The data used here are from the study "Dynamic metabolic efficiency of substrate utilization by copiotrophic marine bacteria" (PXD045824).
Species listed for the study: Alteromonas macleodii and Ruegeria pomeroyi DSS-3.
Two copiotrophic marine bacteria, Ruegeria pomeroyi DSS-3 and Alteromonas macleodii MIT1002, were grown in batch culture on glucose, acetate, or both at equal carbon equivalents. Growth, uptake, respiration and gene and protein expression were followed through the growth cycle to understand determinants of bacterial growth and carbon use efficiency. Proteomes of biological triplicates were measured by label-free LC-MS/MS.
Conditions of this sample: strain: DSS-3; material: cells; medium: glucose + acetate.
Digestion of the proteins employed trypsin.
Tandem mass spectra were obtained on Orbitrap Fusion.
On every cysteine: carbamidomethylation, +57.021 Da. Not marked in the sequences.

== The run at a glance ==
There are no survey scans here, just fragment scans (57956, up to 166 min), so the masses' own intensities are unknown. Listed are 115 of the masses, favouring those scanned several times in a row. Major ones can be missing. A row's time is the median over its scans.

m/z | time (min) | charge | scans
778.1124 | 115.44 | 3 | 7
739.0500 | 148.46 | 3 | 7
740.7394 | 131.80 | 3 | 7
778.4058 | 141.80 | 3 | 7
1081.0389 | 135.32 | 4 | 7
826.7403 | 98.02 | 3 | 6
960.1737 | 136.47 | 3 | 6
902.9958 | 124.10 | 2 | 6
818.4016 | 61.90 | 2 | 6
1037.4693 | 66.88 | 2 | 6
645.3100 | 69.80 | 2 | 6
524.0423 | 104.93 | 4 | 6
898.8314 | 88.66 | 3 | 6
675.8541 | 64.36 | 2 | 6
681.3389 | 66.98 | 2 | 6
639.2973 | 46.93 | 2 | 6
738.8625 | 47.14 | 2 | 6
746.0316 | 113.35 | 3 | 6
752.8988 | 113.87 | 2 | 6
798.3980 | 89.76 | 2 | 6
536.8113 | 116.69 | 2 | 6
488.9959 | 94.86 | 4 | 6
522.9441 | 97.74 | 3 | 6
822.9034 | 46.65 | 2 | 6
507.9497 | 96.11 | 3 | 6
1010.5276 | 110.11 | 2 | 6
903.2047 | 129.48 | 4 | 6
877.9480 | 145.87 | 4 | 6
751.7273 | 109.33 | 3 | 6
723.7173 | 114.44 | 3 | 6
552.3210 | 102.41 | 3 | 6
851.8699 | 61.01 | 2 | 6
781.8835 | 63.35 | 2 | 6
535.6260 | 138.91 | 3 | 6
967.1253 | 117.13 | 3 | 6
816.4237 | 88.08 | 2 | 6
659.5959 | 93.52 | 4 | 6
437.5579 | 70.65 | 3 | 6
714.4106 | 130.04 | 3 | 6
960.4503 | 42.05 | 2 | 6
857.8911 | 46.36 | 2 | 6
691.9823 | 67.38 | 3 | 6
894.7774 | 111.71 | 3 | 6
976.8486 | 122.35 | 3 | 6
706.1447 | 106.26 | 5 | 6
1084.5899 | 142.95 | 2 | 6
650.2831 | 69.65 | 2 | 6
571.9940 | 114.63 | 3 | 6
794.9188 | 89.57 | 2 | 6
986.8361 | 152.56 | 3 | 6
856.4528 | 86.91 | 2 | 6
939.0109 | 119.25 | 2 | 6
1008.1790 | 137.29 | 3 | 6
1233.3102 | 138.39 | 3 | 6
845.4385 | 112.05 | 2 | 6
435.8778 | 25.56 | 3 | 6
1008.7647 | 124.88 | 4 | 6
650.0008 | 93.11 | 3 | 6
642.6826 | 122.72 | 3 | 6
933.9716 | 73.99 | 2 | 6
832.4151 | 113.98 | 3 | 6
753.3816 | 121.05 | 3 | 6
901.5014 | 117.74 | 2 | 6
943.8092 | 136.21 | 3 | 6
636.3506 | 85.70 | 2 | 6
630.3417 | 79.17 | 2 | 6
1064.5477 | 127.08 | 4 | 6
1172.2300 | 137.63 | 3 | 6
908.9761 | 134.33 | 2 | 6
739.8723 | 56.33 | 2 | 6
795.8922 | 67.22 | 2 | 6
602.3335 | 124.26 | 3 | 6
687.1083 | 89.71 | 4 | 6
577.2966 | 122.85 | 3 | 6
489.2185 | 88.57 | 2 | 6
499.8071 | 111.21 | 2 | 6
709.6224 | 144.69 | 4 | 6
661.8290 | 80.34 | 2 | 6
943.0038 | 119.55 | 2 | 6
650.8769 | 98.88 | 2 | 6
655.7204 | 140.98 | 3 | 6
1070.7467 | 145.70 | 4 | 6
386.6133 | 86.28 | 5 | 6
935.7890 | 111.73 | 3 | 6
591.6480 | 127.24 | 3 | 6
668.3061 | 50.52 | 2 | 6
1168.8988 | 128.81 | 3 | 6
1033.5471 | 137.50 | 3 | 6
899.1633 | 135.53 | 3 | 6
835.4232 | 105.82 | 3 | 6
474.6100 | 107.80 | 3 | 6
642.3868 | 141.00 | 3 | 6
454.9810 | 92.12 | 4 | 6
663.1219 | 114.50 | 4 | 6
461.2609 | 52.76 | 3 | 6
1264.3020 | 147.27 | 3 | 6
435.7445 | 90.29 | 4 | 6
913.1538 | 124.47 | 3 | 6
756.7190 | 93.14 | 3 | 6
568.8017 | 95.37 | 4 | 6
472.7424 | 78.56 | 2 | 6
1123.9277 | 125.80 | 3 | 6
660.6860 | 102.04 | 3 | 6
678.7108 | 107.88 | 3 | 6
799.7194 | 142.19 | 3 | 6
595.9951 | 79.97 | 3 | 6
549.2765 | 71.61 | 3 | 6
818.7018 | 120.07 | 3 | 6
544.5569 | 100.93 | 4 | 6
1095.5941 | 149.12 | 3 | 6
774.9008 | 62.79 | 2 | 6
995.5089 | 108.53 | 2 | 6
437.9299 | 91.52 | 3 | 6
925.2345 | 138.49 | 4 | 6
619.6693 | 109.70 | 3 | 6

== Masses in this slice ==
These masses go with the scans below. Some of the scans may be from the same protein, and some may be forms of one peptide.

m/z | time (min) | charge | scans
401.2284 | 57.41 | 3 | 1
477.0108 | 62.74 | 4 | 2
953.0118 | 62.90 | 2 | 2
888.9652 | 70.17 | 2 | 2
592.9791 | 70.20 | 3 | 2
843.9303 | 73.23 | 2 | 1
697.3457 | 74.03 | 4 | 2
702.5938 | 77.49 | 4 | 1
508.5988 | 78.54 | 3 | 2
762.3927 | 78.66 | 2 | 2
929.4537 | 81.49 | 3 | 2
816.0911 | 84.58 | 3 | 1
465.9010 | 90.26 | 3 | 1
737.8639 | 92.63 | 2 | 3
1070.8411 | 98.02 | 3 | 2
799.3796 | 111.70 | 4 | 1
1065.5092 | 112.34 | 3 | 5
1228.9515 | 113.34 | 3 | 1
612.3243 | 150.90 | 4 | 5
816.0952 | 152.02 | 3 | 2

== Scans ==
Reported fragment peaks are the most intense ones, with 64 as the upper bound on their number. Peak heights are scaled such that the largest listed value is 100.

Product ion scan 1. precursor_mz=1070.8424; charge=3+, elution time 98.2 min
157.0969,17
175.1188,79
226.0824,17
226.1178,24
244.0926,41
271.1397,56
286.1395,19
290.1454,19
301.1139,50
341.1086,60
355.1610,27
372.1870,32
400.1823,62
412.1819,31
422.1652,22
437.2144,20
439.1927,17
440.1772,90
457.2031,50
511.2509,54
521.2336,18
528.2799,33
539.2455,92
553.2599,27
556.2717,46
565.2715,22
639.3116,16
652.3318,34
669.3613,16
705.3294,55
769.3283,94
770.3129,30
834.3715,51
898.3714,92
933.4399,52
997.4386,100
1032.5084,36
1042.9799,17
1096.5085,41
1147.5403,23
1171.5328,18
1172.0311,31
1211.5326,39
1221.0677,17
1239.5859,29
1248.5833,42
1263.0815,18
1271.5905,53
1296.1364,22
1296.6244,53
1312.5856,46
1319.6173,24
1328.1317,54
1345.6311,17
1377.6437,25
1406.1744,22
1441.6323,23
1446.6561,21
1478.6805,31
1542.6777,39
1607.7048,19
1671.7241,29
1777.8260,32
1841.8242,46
Proposed peptide: VGNEGVITVEENKGLETETDVVEGM(+15.99)QFDR
Confidence: very high
Source protein: Chaperonin GroEL (groEL, Q5LV15)
Fragment matches:
157.10 → b2
175.12 → y1
226.08 → int. NE-H2O
244.09 → int. NE
271.14 → b3
286.14 → int. EGV
290.15 → y2
301.11 → int. GNE
372.19 → a4
400.18 → b4
437.21 → y3
439.19 → b5-H2O
440.18 → b5-NH3
457.20 → b5
528.28 → a6
539.25 → b6-NH3
556.27 → b6
565.27 → y4
652.33 → b7-NH3
669.36 → b7
705.33 → y6-CH4SO
769.33 → y6
834.37 → y7-CH4SO
898.37 → y7
933.44 → y8-CH4SO
997.44 → y8
1032.51 → y9-CH4SO
1096.51 → y9
1147.54 → y10-CH4SO
1171.53 → y20++
1172.03 → y20++ isotope
1211.53 → y10
1221.07 → y21++
1239.59 → y22-CH4SO++
1248.58 → y11-CH4SO
1263.08 → y22-NH3++
1271.59 → y22++
1312.59 → y11
1319.62 → y23-NH3++
1328.13 → y23++
1377.64 → y24++
1406.17 → y25++
1441.63 → y12
1478.68 → y13-CH4SO
1542.68 → y13
1671.72 → y14
1777.83 → y16-CH4SO
1841.82 → y16

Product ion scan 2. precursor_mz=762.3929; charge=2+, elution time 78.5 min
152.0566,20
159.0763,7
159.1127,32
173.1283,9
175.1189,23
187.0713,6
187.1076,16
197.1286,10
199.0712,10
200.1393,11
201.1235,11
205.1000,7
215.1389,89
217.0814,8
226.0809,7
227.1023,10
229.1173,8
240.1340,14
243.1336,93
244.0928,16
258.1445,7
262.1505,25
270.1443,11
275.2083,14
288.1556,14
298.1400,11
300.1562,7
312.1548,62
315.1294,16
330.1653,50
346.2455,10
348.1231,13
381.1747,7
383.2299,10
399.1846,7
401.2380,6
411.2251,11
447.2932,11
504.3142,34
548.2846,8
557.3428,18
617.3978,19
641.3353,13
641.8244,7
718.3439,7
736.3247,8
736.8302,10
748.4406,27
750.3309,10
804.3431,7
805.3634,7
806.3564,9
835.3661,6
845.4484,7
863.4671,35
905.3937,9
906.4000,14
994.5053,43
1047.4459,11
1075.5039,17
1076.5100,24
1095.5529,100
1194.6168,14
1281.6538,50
Proposed peptide: LESVTMDMLGTAKK
Confidence: very high
Source protein: Chaperonin GroEL (groEL, Q5LV15)
Fragment matches:
159.08 → int. GT
159.11 → int. SV-CO
173.13 → int. VT-CO
187.11 → int. SV
199.07 → int. ES-H2O
200.14 → int. AK
201.12 → int. VT
215.14 → a2
217.08 → int. ES
243.13 → b2
270.14 → int. SVT-H2O
275.21 → y2
288.16 → int. SVT
312.15 → b3-H2O
330.17 → b3
346.25 → y3
348.12 → int. TMD
411.23 → b4-H2O
447.29 → y4
504.31 → y5
548.28 → y10++
617.40 → y6
641.34 → y12++
748.44 → y7
845.45 → y8-H2O
863.47 → y8
994.51 → y9
1095.55 → y10
1194.62 → y11
1281.65 → y12

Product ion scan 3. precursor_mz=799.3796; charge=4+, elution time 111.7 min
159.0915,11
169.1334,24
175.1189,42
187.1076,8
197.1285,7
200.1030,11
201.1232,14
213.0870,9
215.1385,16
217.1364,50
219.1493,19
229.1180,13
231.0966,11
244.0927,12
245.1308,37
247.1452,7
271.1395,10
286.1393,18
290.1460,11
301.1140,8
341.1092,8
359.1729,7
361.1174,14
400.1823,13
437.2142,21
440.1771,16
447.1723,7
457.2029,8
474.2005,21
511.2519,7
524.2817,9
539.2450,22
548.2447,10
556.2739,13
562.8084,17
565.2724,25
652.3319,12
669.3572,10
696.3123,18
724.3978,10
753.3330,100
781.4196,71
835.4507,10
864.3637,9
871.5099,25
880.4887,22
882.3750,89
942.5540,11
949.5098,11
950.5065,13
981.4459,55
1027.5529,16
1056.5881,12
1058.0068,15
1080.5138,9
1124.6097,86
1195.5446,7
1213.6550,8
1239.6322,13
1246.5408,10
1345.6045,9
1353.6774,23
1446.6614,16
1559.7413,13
Relative to scan 1, this peptide measures about 16.02 Da lighter. The peaks in common include that scan's b4, b5, b6, b7, y1, y2, y3 and y4. Shifted by that mass: scan 1's y7 to 882.38, y9 to 1080.51.
Proposed peptide: VGNEGVITVEENKGLETETDVVEGMQFDR
Confidence: high
Source protein: Chaperonin GroEL (groEL, Q5LV15)
Fragment matches:
175.12 → y1
197.13 → int. IT-H2O
201.12 → int. TV
213.09 → int. ET-H2O
215.14 → int. IT
229.12 → int. VE
231.10 → int. ET
244.09 → int. NE
271.14 → b3
286.14 → int. EGV
290.15 → y2
301.11 → int. GNE
400.18 → b4
437.21 → y3
440.18 → b5-NH3
447.17 → int. TETD
457.20 → b5
539.25 → b6-NH3
548.24 → y4-NH3
556.27 → b6
565.27 → y4
652.33 → b7-NH3
669.36 → b7
696.31 → y5
753.33 → y6
864.36 → y7-H2O
882.38 → y7
981.45 → y8
1058.01 → b20++
1080.51 → y9
1195.54 → y10
Likely co-fragmented peptide: IMNDPFVGSLTFTR [z=2] - b2 245.13, b3 359.17, b4 474.20, y4 524.28, y6 724.40, y7 781.42, y8 880.49, y9 1027.55, y10 1124.61, y11 1239.63, y12 1353.68

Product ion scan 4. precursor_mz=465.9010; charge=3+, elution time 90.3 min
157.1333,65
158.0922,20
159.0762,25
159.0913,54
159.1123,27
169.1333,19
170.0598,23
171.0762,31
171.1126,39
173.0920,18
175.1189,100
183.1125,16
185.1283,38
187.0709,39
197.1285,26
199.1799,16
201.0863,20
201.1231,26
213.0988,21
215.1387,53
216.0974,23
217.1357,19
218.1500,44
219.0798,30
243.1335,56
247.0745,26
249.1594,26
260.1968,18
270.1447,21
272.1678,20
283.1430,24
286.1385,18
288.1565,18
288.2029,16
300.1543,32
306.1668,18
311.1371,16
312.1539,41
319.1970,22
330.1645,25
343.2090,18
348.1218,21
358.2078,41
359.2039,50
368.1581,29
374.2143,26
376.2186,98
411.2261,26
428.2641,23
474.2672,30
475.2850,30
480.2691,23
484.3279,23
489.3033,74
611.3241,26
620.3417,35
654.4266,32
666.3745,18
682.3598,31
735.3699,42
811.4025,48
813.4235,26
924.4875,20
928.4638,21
Compared with scan 2, this peptide measures about 128.09 Da lighter. Recurring here: that scan's b2 and b3. Shifted by that mass: scan 2's y3 to 218.15 (y2 here), y4 to 319.20 (y3 here), y5 to 376.22 (y4 here), y6 to 489.30 (y5 here), y7 to 620.34 (y6 here).
Proposed peptide: LESVTMDMLGTAK
Confidence: very high
Source protein: Chaperonin GroEL (groEL, Q5LV15)
Fragment matches:
201.12 → y2-NH3
215.14 → a2
218.15 → y2
243.13 → b2
270.14 → int. SVT-H2O
288.16 → int. SVT
312.15 → b3-H2O
319.20 → y3
330.16 → b3
348.12 → int. TMD
358.21 → y4-H2O
376.22 → y4
411.23 → b4-H2O
489.30 → y5
620.34 → y6
735.37 → y7
Likely co-fragmented peptide: GLDALIEAHGLER [z=3] - b2 171.11, y1 175.12, b3 286.14, y4 474.27, y5 611.32, y6 682.36, y7 811.40, y8 924.49

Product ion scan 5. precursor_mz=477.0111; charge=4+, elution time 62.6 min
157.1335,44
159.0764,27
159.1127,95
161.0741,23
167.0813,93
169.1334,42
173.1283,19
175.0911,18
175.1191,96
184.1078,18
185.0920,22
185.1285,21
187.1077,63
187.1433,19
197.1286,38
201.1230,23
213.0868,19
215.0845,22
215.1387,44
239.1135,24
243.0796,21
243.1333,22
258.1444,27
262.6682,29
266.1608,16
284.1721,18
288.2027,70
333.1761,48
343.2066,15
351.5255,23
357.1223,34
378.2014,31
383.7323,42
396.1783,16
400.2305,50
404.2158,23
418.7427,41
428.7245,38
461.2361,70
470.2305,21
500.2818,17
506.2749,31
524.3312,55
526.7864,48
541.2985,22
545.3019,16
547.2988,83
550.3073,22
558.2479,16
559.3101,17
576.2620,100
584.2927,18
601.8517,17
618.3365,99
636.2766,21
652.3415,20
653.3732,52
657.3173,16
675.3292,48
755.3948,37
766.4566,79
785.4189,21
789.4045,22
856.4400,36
Proposed peptide: KISITKDETTIVDGAGEK
Confidence: high
Source protein: Chaperonin GroEL (groEL, Q5LV15)
Fragment matches:
258.14 → y2-H2O
333.18 → y3
404.22 → y4
461.24 → y5
550.31 → b10-H2O++
558.25 → y6-H2O
559.31 → b10++
576.26 → y6
657.32 → y7-H2O
675.33 → y7
Likely co-fragmented peptide: QMDPVTHAFGPAR [z=3] - y1 175.12, y3 343.21, y4 400.23, y5 547.30, y6 618.34, y7 755.39, y8 856.44

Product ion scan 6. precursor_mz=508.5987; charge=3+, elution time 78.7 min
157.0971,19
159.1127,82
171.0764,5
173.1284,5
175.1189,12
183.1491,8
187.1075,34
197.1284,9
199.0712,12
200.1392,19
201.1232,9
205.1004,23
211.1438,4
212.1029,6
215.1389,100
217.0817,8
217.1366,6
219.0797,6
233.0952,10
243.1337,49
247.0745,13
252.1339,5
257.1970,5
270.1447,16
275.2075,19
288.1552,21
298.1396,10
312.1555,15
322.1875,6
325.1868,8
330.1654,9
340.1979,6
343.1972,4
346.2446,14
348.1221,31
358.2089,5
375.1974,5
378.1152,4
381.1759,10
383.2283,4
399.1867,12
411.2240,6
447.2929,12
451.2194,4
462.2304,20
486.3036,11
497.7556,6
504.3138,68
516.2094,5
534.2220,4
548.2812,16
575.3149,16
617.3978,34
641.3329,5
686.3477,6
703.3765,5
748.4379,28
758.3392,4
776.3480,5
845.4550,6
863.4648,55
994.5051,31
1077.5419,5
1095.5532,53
The same neutral mass as scan 2, in a different charge state and at about the same time. The peaks in common include that scan's y5, y6, y7, y8, y9, y10, y10++ and y12++.
Proposed peptide: LESVTMDMLGTAKK
Confidence: very high
Source protein: Chaperonin GroEL (groEL, Q5LV15)
Fragment matches:
159.11 → int. SV-CO
173.13 → int. VT-CO
187.11 → int. SV
199.07 → int. ES-H2O
200.14 → int. AK
201.12 → int. VT
205.10 → int. TM-CO
215.14 → a2
217.08 → int. ES
219.08 → int. MD-CO
233.10 → int. TM
243.13 → b2
247.07 → int. MD
257.20 → y2-H2O
270.14 → int. SVT-H2O
275.21 → y2
288.16 → int. SVT
312.16 → b3-H2O
330.17 → b3
343.20 → int. LGTA
346.24 → y3
348.12 → int. TMD
358.21 → int. GTAK
378.12 → int. MDM
411.22 → b4-H2O
447.29 → y4
486.30 → y5-H2O
497.76 → y9++
504.31 → y5
548.28 → y10++
617.40 → y6
641.33 → y12++
748.44 → y7
758.34 → b7-H2O
776.35 → b7
845.46 → y8-H2O
863.46 → y8
994.51 → y9
1077.54 → y10-H2O
1095.55 → y10

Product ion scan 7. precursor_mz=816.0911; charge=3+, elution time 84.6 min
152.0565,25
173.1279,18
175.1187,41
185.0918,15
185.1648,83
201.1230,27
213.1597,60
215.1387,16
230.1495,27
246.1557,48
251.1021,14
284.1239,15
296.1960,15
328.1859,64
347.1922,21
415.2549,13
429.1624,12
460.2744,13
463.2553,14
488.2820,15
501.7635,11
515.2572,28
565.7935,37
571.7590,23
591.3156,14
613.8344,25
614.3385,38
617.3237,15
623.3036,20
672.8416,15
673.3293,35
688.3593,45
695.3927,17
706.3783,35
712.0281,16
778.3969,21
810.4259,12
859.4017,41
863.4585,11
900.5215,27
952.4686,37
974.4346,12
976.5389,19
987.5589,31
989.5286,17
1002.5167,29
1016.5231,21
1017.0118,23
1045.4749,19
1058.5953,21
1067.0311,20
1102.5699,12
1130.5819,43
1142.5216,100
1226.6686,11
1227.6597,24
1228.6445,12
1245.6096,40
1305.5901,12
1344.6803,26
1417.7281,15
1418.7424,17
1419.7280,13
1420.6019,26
Proposed peptide: ISITKDETTIVDGAGEKAEIEAR
Confidence: very high
Source protein: Chaperonin GroEL (groEL, Q5LV15)
Fragment matches:
173.13 → a2
175.12 → y1
201.12 → b2
246.16 → y2
296.20 → b3-H2O
415.25 → b4
488.28 → y4
501.76 → y9++
565.79 → y11++
617.32 → y5
623.30 → y12++
672.84 → y13++
688.36 → y6
778.40 → y22+++
810.43 → precursor-NH3+++
952.47 → y18++
989.53 → b9
1002.52 → y9
1016.52 → y19++
1067.03 → y20++
1130.58 → y11
1245.61 → y12
1344.68 → y13
Likely co-fragmented peptide: LVDYPADWGTPGADR [z=2] - b2 213.16, b3 328.19, y5 515.26, y7 673.33, y8 859.40, y9 974.43, y10 1045.47, y11 1142.52, y12 1305.59, y13 1420.60

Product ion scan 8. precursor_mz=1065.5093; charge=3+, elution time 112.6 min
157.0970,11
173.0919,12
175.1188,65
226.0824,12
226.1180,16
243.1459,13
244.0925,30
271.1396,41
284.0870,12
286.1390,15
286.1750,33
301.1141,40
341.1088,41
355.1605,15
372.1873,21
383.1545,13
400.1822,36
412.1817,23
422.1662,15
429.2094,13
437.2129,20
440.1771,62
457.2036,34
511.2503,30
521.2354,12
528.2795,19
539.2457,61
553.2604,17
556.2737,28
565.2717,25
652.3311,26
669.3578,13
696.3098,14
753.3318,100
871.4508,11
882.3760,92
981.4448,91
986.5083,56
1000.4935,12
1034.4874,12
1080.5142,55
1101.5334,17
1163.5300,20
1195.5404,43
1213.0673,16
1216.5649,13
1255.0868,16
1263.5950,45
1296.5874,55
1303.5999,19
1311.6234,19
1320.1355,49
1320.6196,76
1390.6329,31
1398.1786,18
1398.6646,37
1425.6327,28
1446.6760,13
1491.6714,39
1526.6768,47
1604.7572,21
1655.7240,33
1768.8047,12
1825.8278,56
Same neutral mass as scan 3, in a different charge state. The peaks in common include that scan's y3, y4, y5, y6, y7, y8, y9 and y10.
Proposed peptide: VGNEGVITVEENKGLETETDVVEGMQFDR
Confidence: very high
Source protein: Chaperonin GroEL (groEL, Q5LV15)
Fragment matches:
157.10 → b2
175.12 → y1
226.08 → int. NE-H2O
243.15 → a3
244.09 → int. NE
271.14 → b3
286.14 → int. EGV
301.11 → int. GNE
372.19 → a4
383.15 → b4-NH3
400.18 → b4
429.21 → a5
437.21 → y3
440.18 → b5-NH3
457.20 → b5
528.28 → a6
539.25 → b6-NH3
556.27 → b6
565.27 → y4
652.33 → b7-NH3
669.36 → b7
696.31 → y5
753.33 → y6
882.38 → y7
981.44 → y8
1000.49 → b19++
1034.49 → y18++
1080.51 → y9
1163.53 → y20++
1195.54 → y10
1213.07 → y21++
1263.60 → y22++
1296.59 → y11
1311.62 → y23-NH3++
1320.14 → y23++
1398.18 → y25++
1425.63 → y12
1526.68 → y13
1655.72 → y14
1768.80 → y15
1825.83 → y16

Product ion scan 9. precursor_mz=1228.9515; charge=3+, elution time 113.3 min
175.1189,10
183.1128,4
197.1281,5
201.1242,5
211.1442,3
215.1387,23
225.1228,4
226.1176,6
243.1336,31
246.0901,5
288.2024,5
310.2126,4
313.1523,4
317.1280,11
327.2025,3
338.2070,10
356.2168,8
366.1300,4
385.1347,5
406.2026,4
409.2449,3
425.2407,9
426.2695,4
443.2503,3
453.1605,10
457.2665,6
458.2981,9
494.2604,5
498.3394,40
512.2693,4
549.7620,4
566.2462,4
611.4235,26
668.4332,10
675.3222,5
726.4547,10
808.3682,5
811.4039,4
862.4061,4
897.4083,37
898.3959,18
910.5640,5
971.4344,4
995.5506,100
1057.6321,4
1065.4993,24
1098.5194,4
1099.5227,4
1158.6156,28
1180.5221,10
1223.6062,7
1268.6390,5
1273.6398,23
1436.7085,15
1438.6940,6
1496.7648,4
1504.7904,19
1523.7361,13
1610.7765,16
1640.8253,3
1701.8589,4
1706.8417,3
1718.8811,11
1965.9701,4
Proposed peptide: AASRPVNDSAEVAQVGTISANGESEIGRQIAEAMQK
Confidence: low
Source protein: Chaperonin GroEL (groEL, Q5LV15), if the peptide is right
Fragment matches:
406.20 → b8++
549.76 → b11++
811.40 → b8
1098.52 → b11
1099.52 → b11 isotope
1268.64 → b13

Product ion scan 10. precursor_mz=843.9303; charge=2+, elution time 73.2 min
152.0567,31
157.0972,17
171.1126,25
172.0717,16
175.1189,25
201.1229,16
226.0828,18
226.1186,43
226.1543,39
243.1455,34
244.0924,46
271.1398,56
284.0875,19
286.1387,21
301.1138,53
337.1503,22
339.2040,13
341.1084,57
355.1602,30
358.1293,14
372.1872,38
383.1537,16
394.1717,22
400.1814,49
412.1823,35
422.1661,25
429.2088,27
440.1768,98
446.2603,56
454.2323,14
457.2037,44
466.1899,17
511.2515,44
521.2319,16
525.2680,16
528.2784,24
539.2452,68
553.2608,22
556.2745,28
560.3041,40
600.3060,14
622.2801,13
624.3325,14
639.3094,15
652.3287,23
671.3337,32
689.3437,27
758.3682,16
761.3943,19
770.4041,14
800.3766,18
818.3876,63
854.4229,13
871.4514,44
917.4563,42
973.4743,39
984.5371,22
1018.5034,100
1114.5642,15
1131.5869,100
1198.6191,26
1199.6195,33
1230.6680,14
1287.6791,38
Against scan 3, this peptide measures about 1507.64 Da lighter. The peaks in common include that scan's b3, b4, b5 and b6.
Proposed peptide: VGNEGVITVEENKGLE
Confidence: very high
Source protein: Chaperonin GroEL (groEL, Q5LV15)
Fragment matches:
157.10 → b2
171.11 → int. GL
172.07 → int. GN
201.12 → int. TV
226.08 → int. NE-H2O
243.15 → a3
244.09 → int. NE
271.14 → b3
286.14 → int. EGV
301.11 → int. GNE
372.19 → a4
383.15 → b4-NH3
400.18 → b4
429.21 → a5
440.18 → b5-NH3
446.26 → y4
457.20 → b5
528.28 → a6
539.25 → b6-NH3
556.27 → b6
560.30 → y5
652.33 → b7-NH3
671.33 → y6-H2O
689.34 → y6
761.39 → b15-H2O++
770.40 → b8
800.38 → y7-H2O
818.39 → y7
917.46 → y8
1018.50 → y9
1114.56 → y10-NH3
1131.59 → y10
1287.68 → y12

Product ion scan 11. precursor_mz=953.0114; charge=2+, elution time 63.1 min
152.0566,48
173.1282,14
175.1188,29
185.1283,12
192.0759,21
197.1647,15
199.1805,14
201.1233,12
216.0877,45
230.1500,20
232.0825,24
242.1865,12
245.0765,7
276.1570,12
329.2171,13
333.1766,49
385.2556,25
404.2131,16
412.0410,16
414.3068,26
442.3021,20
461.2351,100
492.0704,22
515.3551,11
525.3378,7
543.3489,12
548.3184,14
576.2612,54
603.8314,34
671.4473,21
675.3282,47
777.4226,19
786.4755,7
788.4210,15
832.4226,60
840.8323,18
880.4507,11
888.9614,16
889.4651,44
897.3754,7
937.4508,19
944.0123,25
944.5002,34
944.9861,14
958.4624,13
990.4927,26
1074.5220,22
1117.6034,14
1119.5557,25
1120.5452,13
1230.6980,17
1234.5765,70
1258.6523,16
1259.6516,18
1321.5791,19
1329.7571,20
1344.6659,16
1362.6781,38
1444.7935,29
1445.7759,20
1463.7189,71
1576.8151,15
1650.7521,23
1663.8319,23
The same neutral mass as scan 5, in a different charge state and at about the same time. The peaks in common include scan 5's y3, y4, y5, y6 and y7.
Proposed peptide: KISITKDETTIVDGAGEK
Confidence: very high
Source protein: Chaperonin GroEL (groEL, Q5LV15)
Fragment matches:
173.13 → int. IS-CO
201.12 → int. IS
230.15 → int. TK
242.19 → b2
245.08 → int. DE
276.16 → y2
329.22 → b3
333.18 → y3
404.21 → y4
414.31 → a4
442.30 → b4
461.24 → y5
515.36 → a5
525.34 → b5-H2O
543.35 → b5
576.26 → y6
671.45 → b6
675.33 → y7
786.48 → b7
788.42 → y8
832.42 → y16++
880.45 → y17-NH3++
888.96 → y17++
889.47 → y9
944.01 → precursor-H2O++
944.50 → precursor-NH3++
990.49 → y10
1117.60 → b10
1119.56 → y11
1230.70 → b11
1234.58 → y12
1329.76 → b12
1344.67 → y13-H2O
1362.68 → y13
1444.79 → b13
1463.72 → y14
1576.82 → y15
1663.83 → y16

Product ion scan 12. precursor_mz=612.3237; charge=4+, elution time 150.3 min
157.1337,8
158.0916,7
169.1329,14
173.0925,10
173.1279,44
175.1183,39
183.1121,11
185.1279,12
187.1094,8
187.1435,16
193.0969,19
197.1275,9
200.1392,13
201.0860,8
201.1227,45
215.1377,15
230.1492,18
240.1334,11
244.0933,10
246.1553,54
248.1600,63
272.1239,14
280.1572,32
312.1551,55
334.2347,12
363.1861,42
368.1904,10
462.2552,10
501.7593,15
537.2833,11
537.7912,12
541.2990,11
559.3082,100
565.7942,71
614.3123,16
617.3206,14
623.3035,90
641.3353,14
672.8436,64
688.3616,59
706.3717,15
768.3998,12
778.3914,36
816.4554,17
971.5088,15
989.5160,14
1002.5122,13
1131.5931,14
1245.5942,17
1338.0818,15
The same neutral mass as scan 7, in a different charge state, but 66 min later. Recurring here: that scan's y6, y9, y9++, y11++, y12, y12++, y13++ and y22+++.
Proposed peptide: ISITKDETTIVDGAGEKAEIEAR
Confidence: very high
Source protein: Chaperonin GroEL (groEL, Q5LV15)
Fragment matches:
158.09 → y1-NH3
173.09 → int. AE-CO
173.13 → a2
175.12 → y1
183.11 → b2-H2O
187.14 → int. IT-CO
197.13 → int. IT-H2O
200.14 → int. KA
201.09 → int. AE
201.12 → b2
215.14 → int. IT
230.15 → int. TK
244.09 → int. DGA
246.16 → y2
272.12 → int. VDG
501.76 → y9++
537.28 → y10++
565.79 → y11++
614.31 → y12-H2O++
617.32 → y5
623.30 → y12++
672.84 → y13++
688.36 → y6
778.39 → y22+++
816.46 → y7
971.51 → b9-H2O
989.52 → b9
1002.51 → y9
1245.59 → y12

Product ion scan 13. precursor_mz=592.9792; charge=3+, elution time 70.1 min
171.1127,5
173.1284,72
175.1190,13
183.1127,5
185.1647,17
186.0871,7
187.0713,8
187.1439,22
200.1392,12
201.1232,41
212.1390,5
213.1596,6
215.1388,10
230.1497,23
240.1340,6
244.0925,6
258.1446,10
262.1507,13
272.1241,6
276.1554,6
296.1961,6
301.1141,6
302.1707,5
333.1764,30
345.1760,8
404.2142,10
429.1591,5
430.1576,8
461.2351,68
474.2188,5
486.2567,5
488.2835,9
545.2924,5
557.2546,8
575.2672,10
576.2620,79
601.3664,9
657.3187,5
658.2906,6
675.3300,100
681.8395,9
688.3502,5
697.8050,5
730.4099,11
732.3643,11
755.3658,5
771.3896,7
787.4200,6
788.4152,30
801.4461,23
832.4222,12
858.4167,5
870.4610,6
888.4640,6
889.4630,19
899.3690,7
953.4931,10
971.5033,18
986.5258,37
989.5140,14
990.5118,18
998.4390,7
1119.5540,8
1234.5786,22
Against scan 11, the neutral mass is about 128.09 Da lighter. Recurring here: that scan's y6, y7, y8, y9, y10, y11, y12 and y16++. Shifted by that mass: that scan's b3 to 201.12 (b2 here), b10 to 989.51 (b9 here).
Proposed peptide: ISITKDETTIVDGAGEK
Confidence: very high
Source protein: Chaperonin GroEL (groEL, Q5LV15)
Fragment matches:
173.13 → a2
183.11 → b2-H2O
185.16 → int. IV-CO
186.09 → int. GAG
187.07 → int. GE
187.14 → int. IT-CO
201.12 → b2
212.14 → int. TK-H2O
213.16 → int. IV
215.14 → int. IT
230.15 → int. TK
244.09 → int. DGA
258.14 → y2-H2O
272.12 → int. VDG
276.16 → y2
296.20 → b3-H2O
301.11 → int. DGAG
302.17 → int. SIT
333.18 → y3
345.18 → int. TKD
404.21 → y4
461.24 → y5
474.22 → int. TKDE
486.26 → b9-H2O++
576.26 → y6
657.32 → y7-H2O
675.33 → y7
681.84 → y13++
732.36 → y14++
771.39 → y8-NH3
787.42 → b7
788.42 → y8
832.42 → y16++
870.46 → b8-H2O
888.46 → b8
889.46 → y9
971.50 → b9-H2O
989.51 → b9
990.51 → y10
1119.55 → y11
1234.58 → y12
Likely co-fragmented peptide: SIGQAEIALER [z=2] - y1 175.12, y4 488.28, y5 601.37, y6 730.41, y7 801.45, y9 986.53

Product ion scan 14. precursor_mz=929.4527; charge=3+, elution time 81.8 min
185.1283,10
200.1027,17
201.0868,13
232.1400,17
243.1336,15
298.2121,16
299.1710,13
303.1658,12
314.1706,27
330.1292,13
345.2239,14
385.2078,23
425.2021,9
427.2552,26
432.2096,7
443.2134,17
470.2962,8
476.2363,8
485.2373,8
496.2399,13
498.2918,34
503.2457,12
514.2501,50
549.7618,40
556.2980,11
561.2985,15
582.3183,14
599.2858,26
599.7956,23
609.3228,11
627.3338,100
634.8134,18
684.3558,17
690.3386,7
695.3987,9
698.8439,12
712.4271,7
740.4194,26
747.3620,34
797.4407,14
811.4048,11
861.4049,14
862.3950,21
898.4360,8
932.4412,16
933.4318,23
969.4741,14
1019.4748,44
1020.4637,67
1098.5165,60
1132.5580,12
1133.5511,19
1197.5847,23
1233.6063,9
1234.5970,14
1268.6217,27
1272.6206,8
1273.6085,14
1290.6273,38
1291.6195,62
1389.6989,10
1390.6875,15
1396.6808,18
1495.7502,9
Proposed peptide: AASRPVNDSAEVAQVGTISANGESEIGR at M+1
Confidence: moderate
Source protein: Chaperonin GroEL (groEL, Q5LV15), if the peptide is right
Fragment matches:
200.10 → int. AQ
201.09 → int. AE
232.14 → y2
243.13 → int. EI
299.17 → int. VAQ
345.22 → y3
476.24 → b10-H2O++
485.24 → b10++
549.76 → b11++
561.30 → y5
634.81 → b13++
690.34 → y6
698.84 → b14++
747.36 → y7
811.40 → b8
861.40 → y8
898.44 → b9
932.44 → y9
969.47 → b10
1019.47 → y10
1098.52 → b11
1132.56 → y11
1197.58 → b12
1233.61 → y12
1268.62 → b13
1272.62 → y13-H2O
1273.61 → y13-NH3
1290.63 → y13
1291.62 → y13 isotope
1389.70 → y14
1396.68 → b14
1495.75 → b15

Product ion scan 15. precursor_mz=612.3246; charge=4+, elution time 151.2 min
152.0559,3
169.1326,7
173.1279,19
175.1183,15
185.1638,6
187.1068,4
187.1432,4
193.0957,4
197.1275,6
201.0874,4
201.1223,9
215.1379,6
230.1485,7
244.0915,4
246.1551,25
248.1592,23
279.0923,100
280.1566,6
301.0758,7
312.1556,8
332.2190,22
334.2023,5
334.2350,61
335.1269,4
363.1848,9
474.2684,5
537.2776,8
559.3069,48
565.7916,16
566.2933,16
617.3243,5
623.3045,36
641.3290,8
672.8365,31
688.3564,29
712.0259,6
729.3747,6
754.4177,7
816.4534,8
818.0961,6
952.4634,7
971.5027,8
Same precursor as scan 12. Recurring here: scan 12's y2, y5, y6, y7, y10++, y11++, y12++ and y13++.
Proposed peptide: ISITKDETTIVDGAGEKAEIEAR
Confidence: very high
Source protein: Chaperonin GroEL (groEL, Q5LV15)
Fragment matches:
173.13 → a2
175.12 → y1
201.12 → b2
244.09 → int. DGA
246.16 → y2
537.28 → y10++
565.79 → y11++
566.29 → y11++ isotope
617.32 → y5
623.30 → y12++
672.84 → y13++
688.36 → y6
729.37 → y14++
816.45 → y7
952.46 → y18++
971.50 → b9-H2O

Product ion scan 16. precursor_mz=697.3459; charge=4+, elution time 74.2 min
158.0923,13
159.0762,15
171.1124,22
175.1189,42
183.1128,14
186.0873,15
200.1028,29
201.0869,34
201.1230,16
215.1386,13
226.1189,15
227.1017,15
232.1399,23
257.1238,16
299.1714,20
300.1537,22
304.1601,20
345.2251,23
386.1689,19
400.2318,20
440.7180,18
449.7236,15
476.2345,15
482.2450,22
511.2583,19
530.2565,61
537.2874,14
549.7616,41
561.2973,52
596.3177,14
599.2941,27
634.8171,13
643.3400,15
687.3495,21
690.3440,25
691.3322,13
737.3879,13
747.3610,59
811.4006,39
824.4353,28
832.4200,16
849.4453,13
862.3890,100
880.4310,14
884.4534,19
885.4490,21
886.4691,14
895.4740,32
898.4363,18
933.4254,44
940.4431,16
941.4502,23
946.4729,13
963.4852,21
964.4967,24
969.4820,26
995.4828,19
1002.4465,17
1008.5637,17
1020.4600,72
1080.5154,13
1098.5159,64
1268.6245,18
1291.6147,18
Proposed peptide: AASRPVNDSAEVAQVGTISAN(+0.98)GESEIGR
Confidence: very high
Source protein: Chaperonin GroEL (groEL, Q5LV15)
Fragment matches:
158.09 → y1-NH3
159.08 → int. AS
171.11 → int. VA
175.12 → y1
183.11 → int. IS-H2O
200.10 → int. AQ
201.09 → int. AE
201.12 → int. IS
215.14 → int. TI
232.14 → y2
299.17 → int. VAQ
300.15 → int. AEV
345.23 → y3
440.72 → b9-H2O++
449.72 → b9++
476.23 → b10-H2O++
549.76 → b11++
561.30 → y5
599.29 → b12++
634.82 → b13++
690.34 → y6
747.36 → y7
811.40 → b8
862.39 → y8
880.43 → b9-H2O
898.44 → b9
933.43 → y9
969.48 → b10
1002.45 → y10-H2O
1020.46 → y10
1080.52 → b11-H2O
1098.52 → b11
1268.62 → b13
1291.61 → y13

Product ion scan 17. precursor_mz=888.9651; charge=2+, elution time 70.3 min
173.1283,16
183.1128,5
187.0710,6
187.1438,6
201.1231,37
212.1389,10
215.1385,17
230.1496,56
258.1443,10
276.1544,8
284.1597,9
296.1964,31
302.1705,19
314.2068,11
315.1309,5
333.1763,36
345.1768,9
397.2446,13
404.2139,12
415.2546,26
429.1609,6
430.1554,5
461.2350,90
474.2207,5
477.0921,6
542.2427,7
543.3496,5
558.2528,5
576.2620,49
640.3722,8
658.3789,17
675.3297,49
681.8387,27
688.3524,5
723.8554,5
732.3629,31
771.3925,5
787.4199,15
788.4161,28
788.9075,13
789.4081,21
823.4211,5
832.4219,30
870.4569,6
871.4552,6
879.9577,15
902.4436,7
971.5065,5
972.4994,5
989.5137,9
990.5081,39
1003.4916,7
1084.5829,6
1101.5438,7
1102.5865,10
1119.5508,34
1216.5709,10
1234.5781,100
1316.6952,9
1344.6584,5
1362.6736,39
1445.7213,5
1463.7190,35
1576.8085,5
Same neutral mass as scan 13, in a different charge state and at about the same time. Recurring here: scan 13's y7, y8, y10, y11, y12, y13++, y14++ and y16++.
Proposed peptide: ISITKDETTIVDGAGEK
Confidence: very high
Source protein: Chaperonin GroEL (groEL, Q5LV15)
Fragment matches:
173.13 → a2
183.11 → b2-H2O
187.07 → int. GE
187.14 → int. IT-CO
201.12 → b2
212.14 → int. TK-H2O
215.14 → int. IT
230.15 → int. TK
258.14 → y2-H2O
276.15 → y2
284.16 → int. SIT-H2O
296.20 → b3-H2O
302.17 → int. SIT
314.21 → b3
315.13 → int. GAGE
333.18 → y3
345.18 → int. TKD
397.24 → b4-H2O
404.21 → y4
415.25 → b4
461.24 → y5
474.22 → int. TKDE
543.35 → b5
558.25 → y6-H2O
576.26 → y6
640.37 → b6-H2O
658.38 → b6
675.33 → y7
681.84 → y13++
723.86 → y14-NH3++
732.36 → y14++
771.39 → y8-NH3
787.42 → b7
788.42 → y8
788.91 → y15++
789.41 → y15++ isotope
823.42 → y16-H2O++
832.42 → y16++
870.46 → b8-H2O
871.46 → b8-H2O isotope
879.96 → precursor-H2O++
971.51 → b9-H2O
989.51 → b9
990.51 → y10
1084.58 → b10-H2O
1101.54 → y11-H2O
1119.55 → y11
1216.57 → y12-H2O
1234.58 → y12
1316.70 → b12
1344.66 → y13-H2O
1362.67 → y13
1445.72 → y14-H2O
1463.72 → y14
1576.81 → y15

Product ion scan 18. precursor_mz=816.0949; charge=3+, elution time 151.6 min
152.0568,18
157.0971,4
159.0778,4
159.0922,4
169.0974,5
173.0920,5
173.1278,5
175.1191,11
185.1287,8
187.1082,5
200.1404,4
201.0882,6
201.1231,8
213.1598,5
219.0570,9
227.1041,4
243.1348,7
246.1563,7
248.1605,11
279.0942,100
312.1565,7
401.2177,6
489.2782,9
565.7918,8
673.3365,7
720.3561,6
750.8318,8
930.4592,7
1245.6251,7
The same neutral mass as scan 12, at another charge. Shared peaks include that scan's b2, y1, y2 and y11++.
Proposed peptide: ISITKDETTIVDGAGEKAEIEAR
Confidence: low
Source protein: Chaperonin GroEL (groEL, Q5LV15), if the peptide is right
Fragment matches:
173.13 → a2
175.12 → y1
201.12 → b2
246.16 → y2
565.79 → y11++
1245.63 → y12

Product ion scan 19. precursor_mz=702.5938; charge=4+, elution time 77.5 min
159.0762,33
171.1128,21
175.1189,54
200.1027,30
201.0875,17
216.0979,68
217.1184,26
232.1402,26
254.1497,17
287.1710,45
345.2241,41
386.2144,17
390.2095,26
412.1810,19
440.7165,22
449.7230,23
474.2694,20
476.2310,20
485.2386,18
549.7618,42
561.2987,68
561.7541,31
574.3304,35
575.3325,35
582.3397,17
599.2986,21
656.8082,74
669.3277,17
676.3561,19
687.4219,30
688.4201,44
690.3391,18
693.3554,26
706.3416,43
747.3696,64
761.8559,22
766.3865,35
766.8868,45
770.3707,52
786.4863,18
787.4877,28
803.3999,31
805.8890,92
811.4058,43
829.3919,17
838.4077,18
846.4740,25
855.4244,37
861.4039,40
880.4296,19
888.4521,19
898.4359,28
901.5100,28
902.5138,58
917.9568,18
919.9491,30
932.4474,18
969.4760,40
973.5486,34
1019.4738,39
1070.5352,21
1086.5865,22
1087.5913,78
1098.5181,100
Proposed peptide: unidentified

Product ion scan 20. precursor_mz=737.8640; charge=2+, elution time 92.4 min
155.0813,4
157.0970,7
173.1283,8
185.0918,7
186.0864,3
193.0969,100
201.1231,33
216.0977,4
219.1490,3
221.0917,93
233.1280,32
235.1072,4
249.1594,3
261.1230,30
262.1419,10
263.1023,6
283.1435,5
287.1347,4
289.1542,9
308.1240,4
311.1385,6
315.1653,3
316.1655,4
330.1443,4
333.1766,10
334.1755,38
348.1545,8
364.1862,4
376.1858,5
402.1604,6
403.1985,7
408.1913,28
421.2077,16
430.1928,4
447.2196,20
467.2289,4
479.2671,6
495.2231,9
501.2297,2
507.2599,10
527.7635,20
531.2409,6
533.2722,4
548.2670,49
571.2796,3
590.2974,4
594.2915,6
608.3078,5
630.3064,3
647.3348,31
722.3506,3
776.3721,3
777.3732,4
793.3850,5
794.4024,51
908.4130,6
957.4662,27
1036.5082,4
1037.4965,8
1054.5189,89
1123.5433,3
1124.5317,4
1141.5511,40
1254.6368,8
Proposed peptide: GYLSPYFVTNADK
Confidence: very high
Source protein: Chaperonin GroEL (groEL, Q5LV15)
Fragment matches:
157.10 → int. SP-CO
173.13 → int. LS-CO
185.09 → int. SP
186.09 → int. NA
193.10 → a2
201.12 → int. LS
216.10 → int. TN
221.09 → b2
233.13 → int. PY-CO
261.12 → int. PY
262.14 → y2
283.14 → int. YF-CO
287.13 → int. TNA
311.14 → int. YF
315.17 → y3-H2O
316.17 → b3-H2O
330.14 → int. SPY-H2O
333.18 → y3
334.18 → b3
348.15 → int. SPY
364.19 → int. YLS
402.16 → int. TNAD
403.20 → b4-H2O
408.19 → int. PYF
421.21 → b4
430.19 → y4-NH3
447.22 → y4
495.22 → int. SPYF
507.26 → int. PYFV
527.76 → y9++
531.24 → y5-NH3
548.27 → y5
571.28 → y10++
608.31 → int. PYFVT
630.31 → y6-NH3
647.33 → y6
722.35 → int. PYFVTN
777.37 → y7-NH3
794.40 → y7
957.47 → y8
1036.51 → y9-H2O
1037.50 → y9-NH3
1054.52 → y9
1123.54 → y10-H2O
1124.53 → b10-H2O
1141.55 → y10
1254.64 → y11

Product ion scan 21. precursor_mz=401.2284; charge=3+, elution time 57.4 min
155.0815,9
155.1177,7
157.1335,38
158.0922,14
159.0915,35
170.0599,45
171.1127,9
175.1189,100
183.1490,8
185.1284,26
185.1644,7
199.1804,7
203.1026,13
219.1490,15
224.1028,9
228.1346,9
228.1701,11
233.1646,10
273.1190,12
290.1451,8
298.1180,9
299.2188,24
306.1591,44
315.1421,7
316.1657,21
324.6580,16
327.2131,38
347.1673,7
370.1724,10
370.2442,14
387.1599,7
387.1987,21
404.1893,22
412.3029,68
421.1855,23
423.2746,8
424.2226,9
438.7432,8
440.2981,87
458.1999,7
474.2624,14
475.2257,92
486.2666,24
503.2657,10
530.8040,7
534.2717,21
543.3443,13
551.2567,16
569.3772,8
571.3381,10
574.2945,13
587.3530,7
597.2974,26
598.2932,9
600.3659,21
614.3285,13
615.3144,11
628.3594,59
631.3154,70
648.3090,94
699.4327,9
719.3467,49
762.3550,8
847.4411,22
Proposed peptide: IAAVKAPGFGDR
Confidence: very high
Source protein: Chaperonin GroEL (groEL, Q5LV15)
Fragment matches:
157.13 → a2
158.09 → y1-NH3
175.12 → y1
185.13 → b2
228.17 → a3
233.16 → b5-H2O++
273.12 → y2-NH3
290.15 → y2
324.66 → y6++
347.17 → y3
370.24 → int. AAVK
424.22 → y8++
551.26 → y5
648.31 → y6
719.35 → y7
847.44 → y8
Likely co-fragmented peptide: RGLIMGVANDR [z=3] - b3 327.21, y3 404.19, b4 440.30, y4 475.23, b5 571.34, y5 574.29, b6 628.36, y6 631.32, y7 762.36

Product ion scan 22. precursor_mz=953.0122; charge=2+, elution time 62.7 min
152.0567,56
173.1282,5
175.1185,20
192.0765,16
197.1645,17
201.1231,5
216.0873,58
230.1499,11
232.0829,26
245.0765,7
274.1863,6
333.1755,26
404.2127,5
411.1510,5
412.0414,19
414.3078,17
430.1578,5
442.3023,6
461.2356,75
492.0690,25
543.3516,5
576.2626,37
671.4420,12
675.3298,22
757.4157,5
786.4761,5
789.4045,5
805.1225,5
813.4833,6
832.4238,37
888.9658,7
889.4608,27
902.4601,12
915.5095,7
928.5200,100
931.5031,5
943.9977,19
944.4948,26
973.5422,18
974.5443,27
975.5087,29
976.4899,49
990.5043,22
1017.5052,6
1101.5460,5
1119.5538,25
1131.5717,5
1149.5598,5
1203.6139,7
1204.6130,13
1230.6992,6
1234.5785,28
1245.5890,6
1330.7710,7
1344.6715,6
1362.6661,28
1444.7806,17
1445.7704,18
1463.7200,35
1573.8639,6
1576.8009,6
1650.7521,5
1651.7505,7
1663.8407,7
The same precursor as scan 11 and at about the same time. The peaks in common include scan 11's y11, y12, y13, y14, y15, y16, y16++ and y17++.
Proposed peptide: KISITKDETTIVDGAGEK
Confidence: very high
Source protein: Chaperonin GroEL (groEL, Q5LV15)
Fragment matches:
173.13 → int. IS-CO
201.12 → int. IS
230.15 → int. TK
245.08 → int. DE
333.18 → y3
404.21 → y4
414.31 → a4
442.30 → b4
461.24 → y5
543.35 → b5
576.26 → y6
671.44 → b6
675.33 → y7
786.48 → b7
832.42 → y16++
888.97 → y17++
889.46 → y9
915.51 → b8
944.00 → precursor-H2O++
944.49 → precursor-NH3++
990.50 → y10
1101.55 → y11-H2O
1119.55 → y11
1230.70 → b11
1234.58 → y12
1344.67 → y13-H2O
1362.67 → y13
1444.78 → b13
1463.72 → y14
1576.80 → y15
1663.84 → y16

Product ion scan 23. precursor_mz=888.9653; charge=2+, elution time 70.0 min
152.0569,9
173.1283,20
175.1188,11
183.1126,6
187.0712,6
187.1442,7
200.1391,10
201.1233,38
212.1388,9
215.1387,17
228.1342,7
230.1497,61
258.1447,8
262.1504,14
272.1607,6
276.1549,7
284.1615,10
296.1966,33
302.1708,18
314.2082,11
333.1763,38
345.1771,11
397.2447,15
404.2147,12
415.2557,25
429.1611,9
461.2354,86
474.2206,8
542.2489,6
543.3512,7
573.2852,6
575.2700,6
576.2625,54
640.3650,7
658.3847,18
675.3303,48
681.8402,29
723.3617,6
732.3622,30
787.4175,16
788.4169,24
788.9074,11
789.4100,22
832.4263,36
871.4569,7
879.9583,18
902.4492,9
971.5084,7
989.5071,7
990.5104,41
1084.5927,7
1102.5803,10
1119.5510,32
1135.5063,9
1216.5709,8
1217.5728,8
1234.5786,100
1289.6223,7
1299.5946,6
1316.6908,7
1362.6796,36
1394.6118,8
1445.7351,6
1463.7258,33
Same neutral mass as scan 13, at another charge and at about the same time. Shared peaks include that scan's y7, y8, y10, y11, y12, y13++, y14++ and y16++.
Proposed peptide: ISITKDETTIVDGAGEK
Confidence: very high
Source protein: Chaperonin GroEL (groEL, Q5LV15)
Fragment matches:
173.13 → a2
183.11 → b2-H2O
187.07 → int. GE
187.14 → int. IT-CO
201.12 → b2
212.14 → int. TK-H2O
215.14 → int. IT
230.15 → int. TK
258.14 → y2-H2O
276.15 → y2
284.16 → int. SIT-H2O
296.20 → b3-H2O
302.17 → int. SIT
314.21 → b3
333.18 → y3
345.18 → int. TKD
397.24 → b4-H2O
404.21 → y4
415.26 → b4
461.24 → y5
474.22 → int. TKDE
543.35 → b5
576.26 → y6
640.37 → b6-H2O
658.38 → b6
675.33 → y7
681.84 → y13++
723.36 → y14-H2O++
732.36 → y14++
787.42 → b7
788.42 → y8
788.91 → y15++
832.43 → y16++
879.96 → precursor-H2O++
971.51 → b9-H2O
989.51 → b9
990.51 → y10
1084.59 → b10-H2O
1119.55 → y11
1216.57 → y12-H2O
1217.57 → y12-H2O isotope
1234.58 → y12
1316.69 → b12
1362.68 → y13
1463.73 → y14

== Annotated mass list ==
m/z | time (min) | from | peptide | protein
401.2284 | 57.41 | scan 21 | IAAVKAPGFGDR | groEL
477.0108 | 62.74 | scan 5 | KISITKDETTIVDGAGEK | groEL
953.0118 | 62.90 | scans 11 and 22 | KISITKDETTIVDGAGEK | groEL
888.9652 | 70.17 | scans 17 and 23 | ISITKDETTIVDGAGEK | groEL
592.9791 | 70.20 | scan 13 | ISITKDETTIVDGAGEK | groEL
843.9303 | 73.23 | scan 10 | VGNEGVITVEENKGLE | groEL
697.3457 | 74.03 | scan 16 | AASRPVNDSAEVAQVGTISAN(+0.98)GESEIGR | groEL
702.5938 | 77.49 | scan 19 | unknown | -
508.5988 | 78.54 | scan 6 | LESVTMDMLGTAKK | groEL
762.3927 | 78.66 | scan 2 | LESVTMDMLGTAKK | groEL
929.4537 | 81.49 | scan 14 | AASRPVNDSAEVAQVGTISANGESEIGR at M+1 (uncertain) | groEL, if the peptide is right
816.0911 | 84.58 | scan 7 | ISITKDETTIVDGAGEKAEIEAR | groEL
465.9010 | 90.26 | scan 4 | LESVTMDMLGTAK | groEL
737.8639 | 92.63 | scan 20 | GYLSPYFVTNADK | groEL
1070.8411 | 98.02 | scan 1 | VGNEGVITVEENKGLETETDVVEGM(+15.99)QFDR | groEL
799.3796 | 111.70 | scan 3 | VGNEGVITVEENKGLETETDVVEGMQFDR | groEL
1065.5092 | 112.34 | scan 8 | VGNEGVITVEENKGLETETDVVEGMQFDR | groEL
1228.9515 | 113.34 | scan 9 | AASRPVNDSAEVAQVGTISANGESEIGRQIAEAMQK (uncertain) | groEL, if the peptide is right
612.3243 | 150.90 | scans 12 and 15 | ISITKDETTIVDGAGEKAEIEAR | groEL
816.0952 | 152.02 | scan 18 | ISITKDETTIVDGAGEKAEIEAR (uncertain) | groEL, if the peptide is right

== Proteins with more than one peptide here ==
- Scans 1, 2, 3, 4, 5, 6, 7, 8, 10, 11, 12, 13, 15, 16, 17, 20, 21, 22 and 23: 10 peptides of Chaperonin GroEL (groEL, Q5LV15). These scans cover residues 133-160, 169-210, 273-284 and 309-345 of its 546 residues. Scans 9, 14 and 18 may belong here too.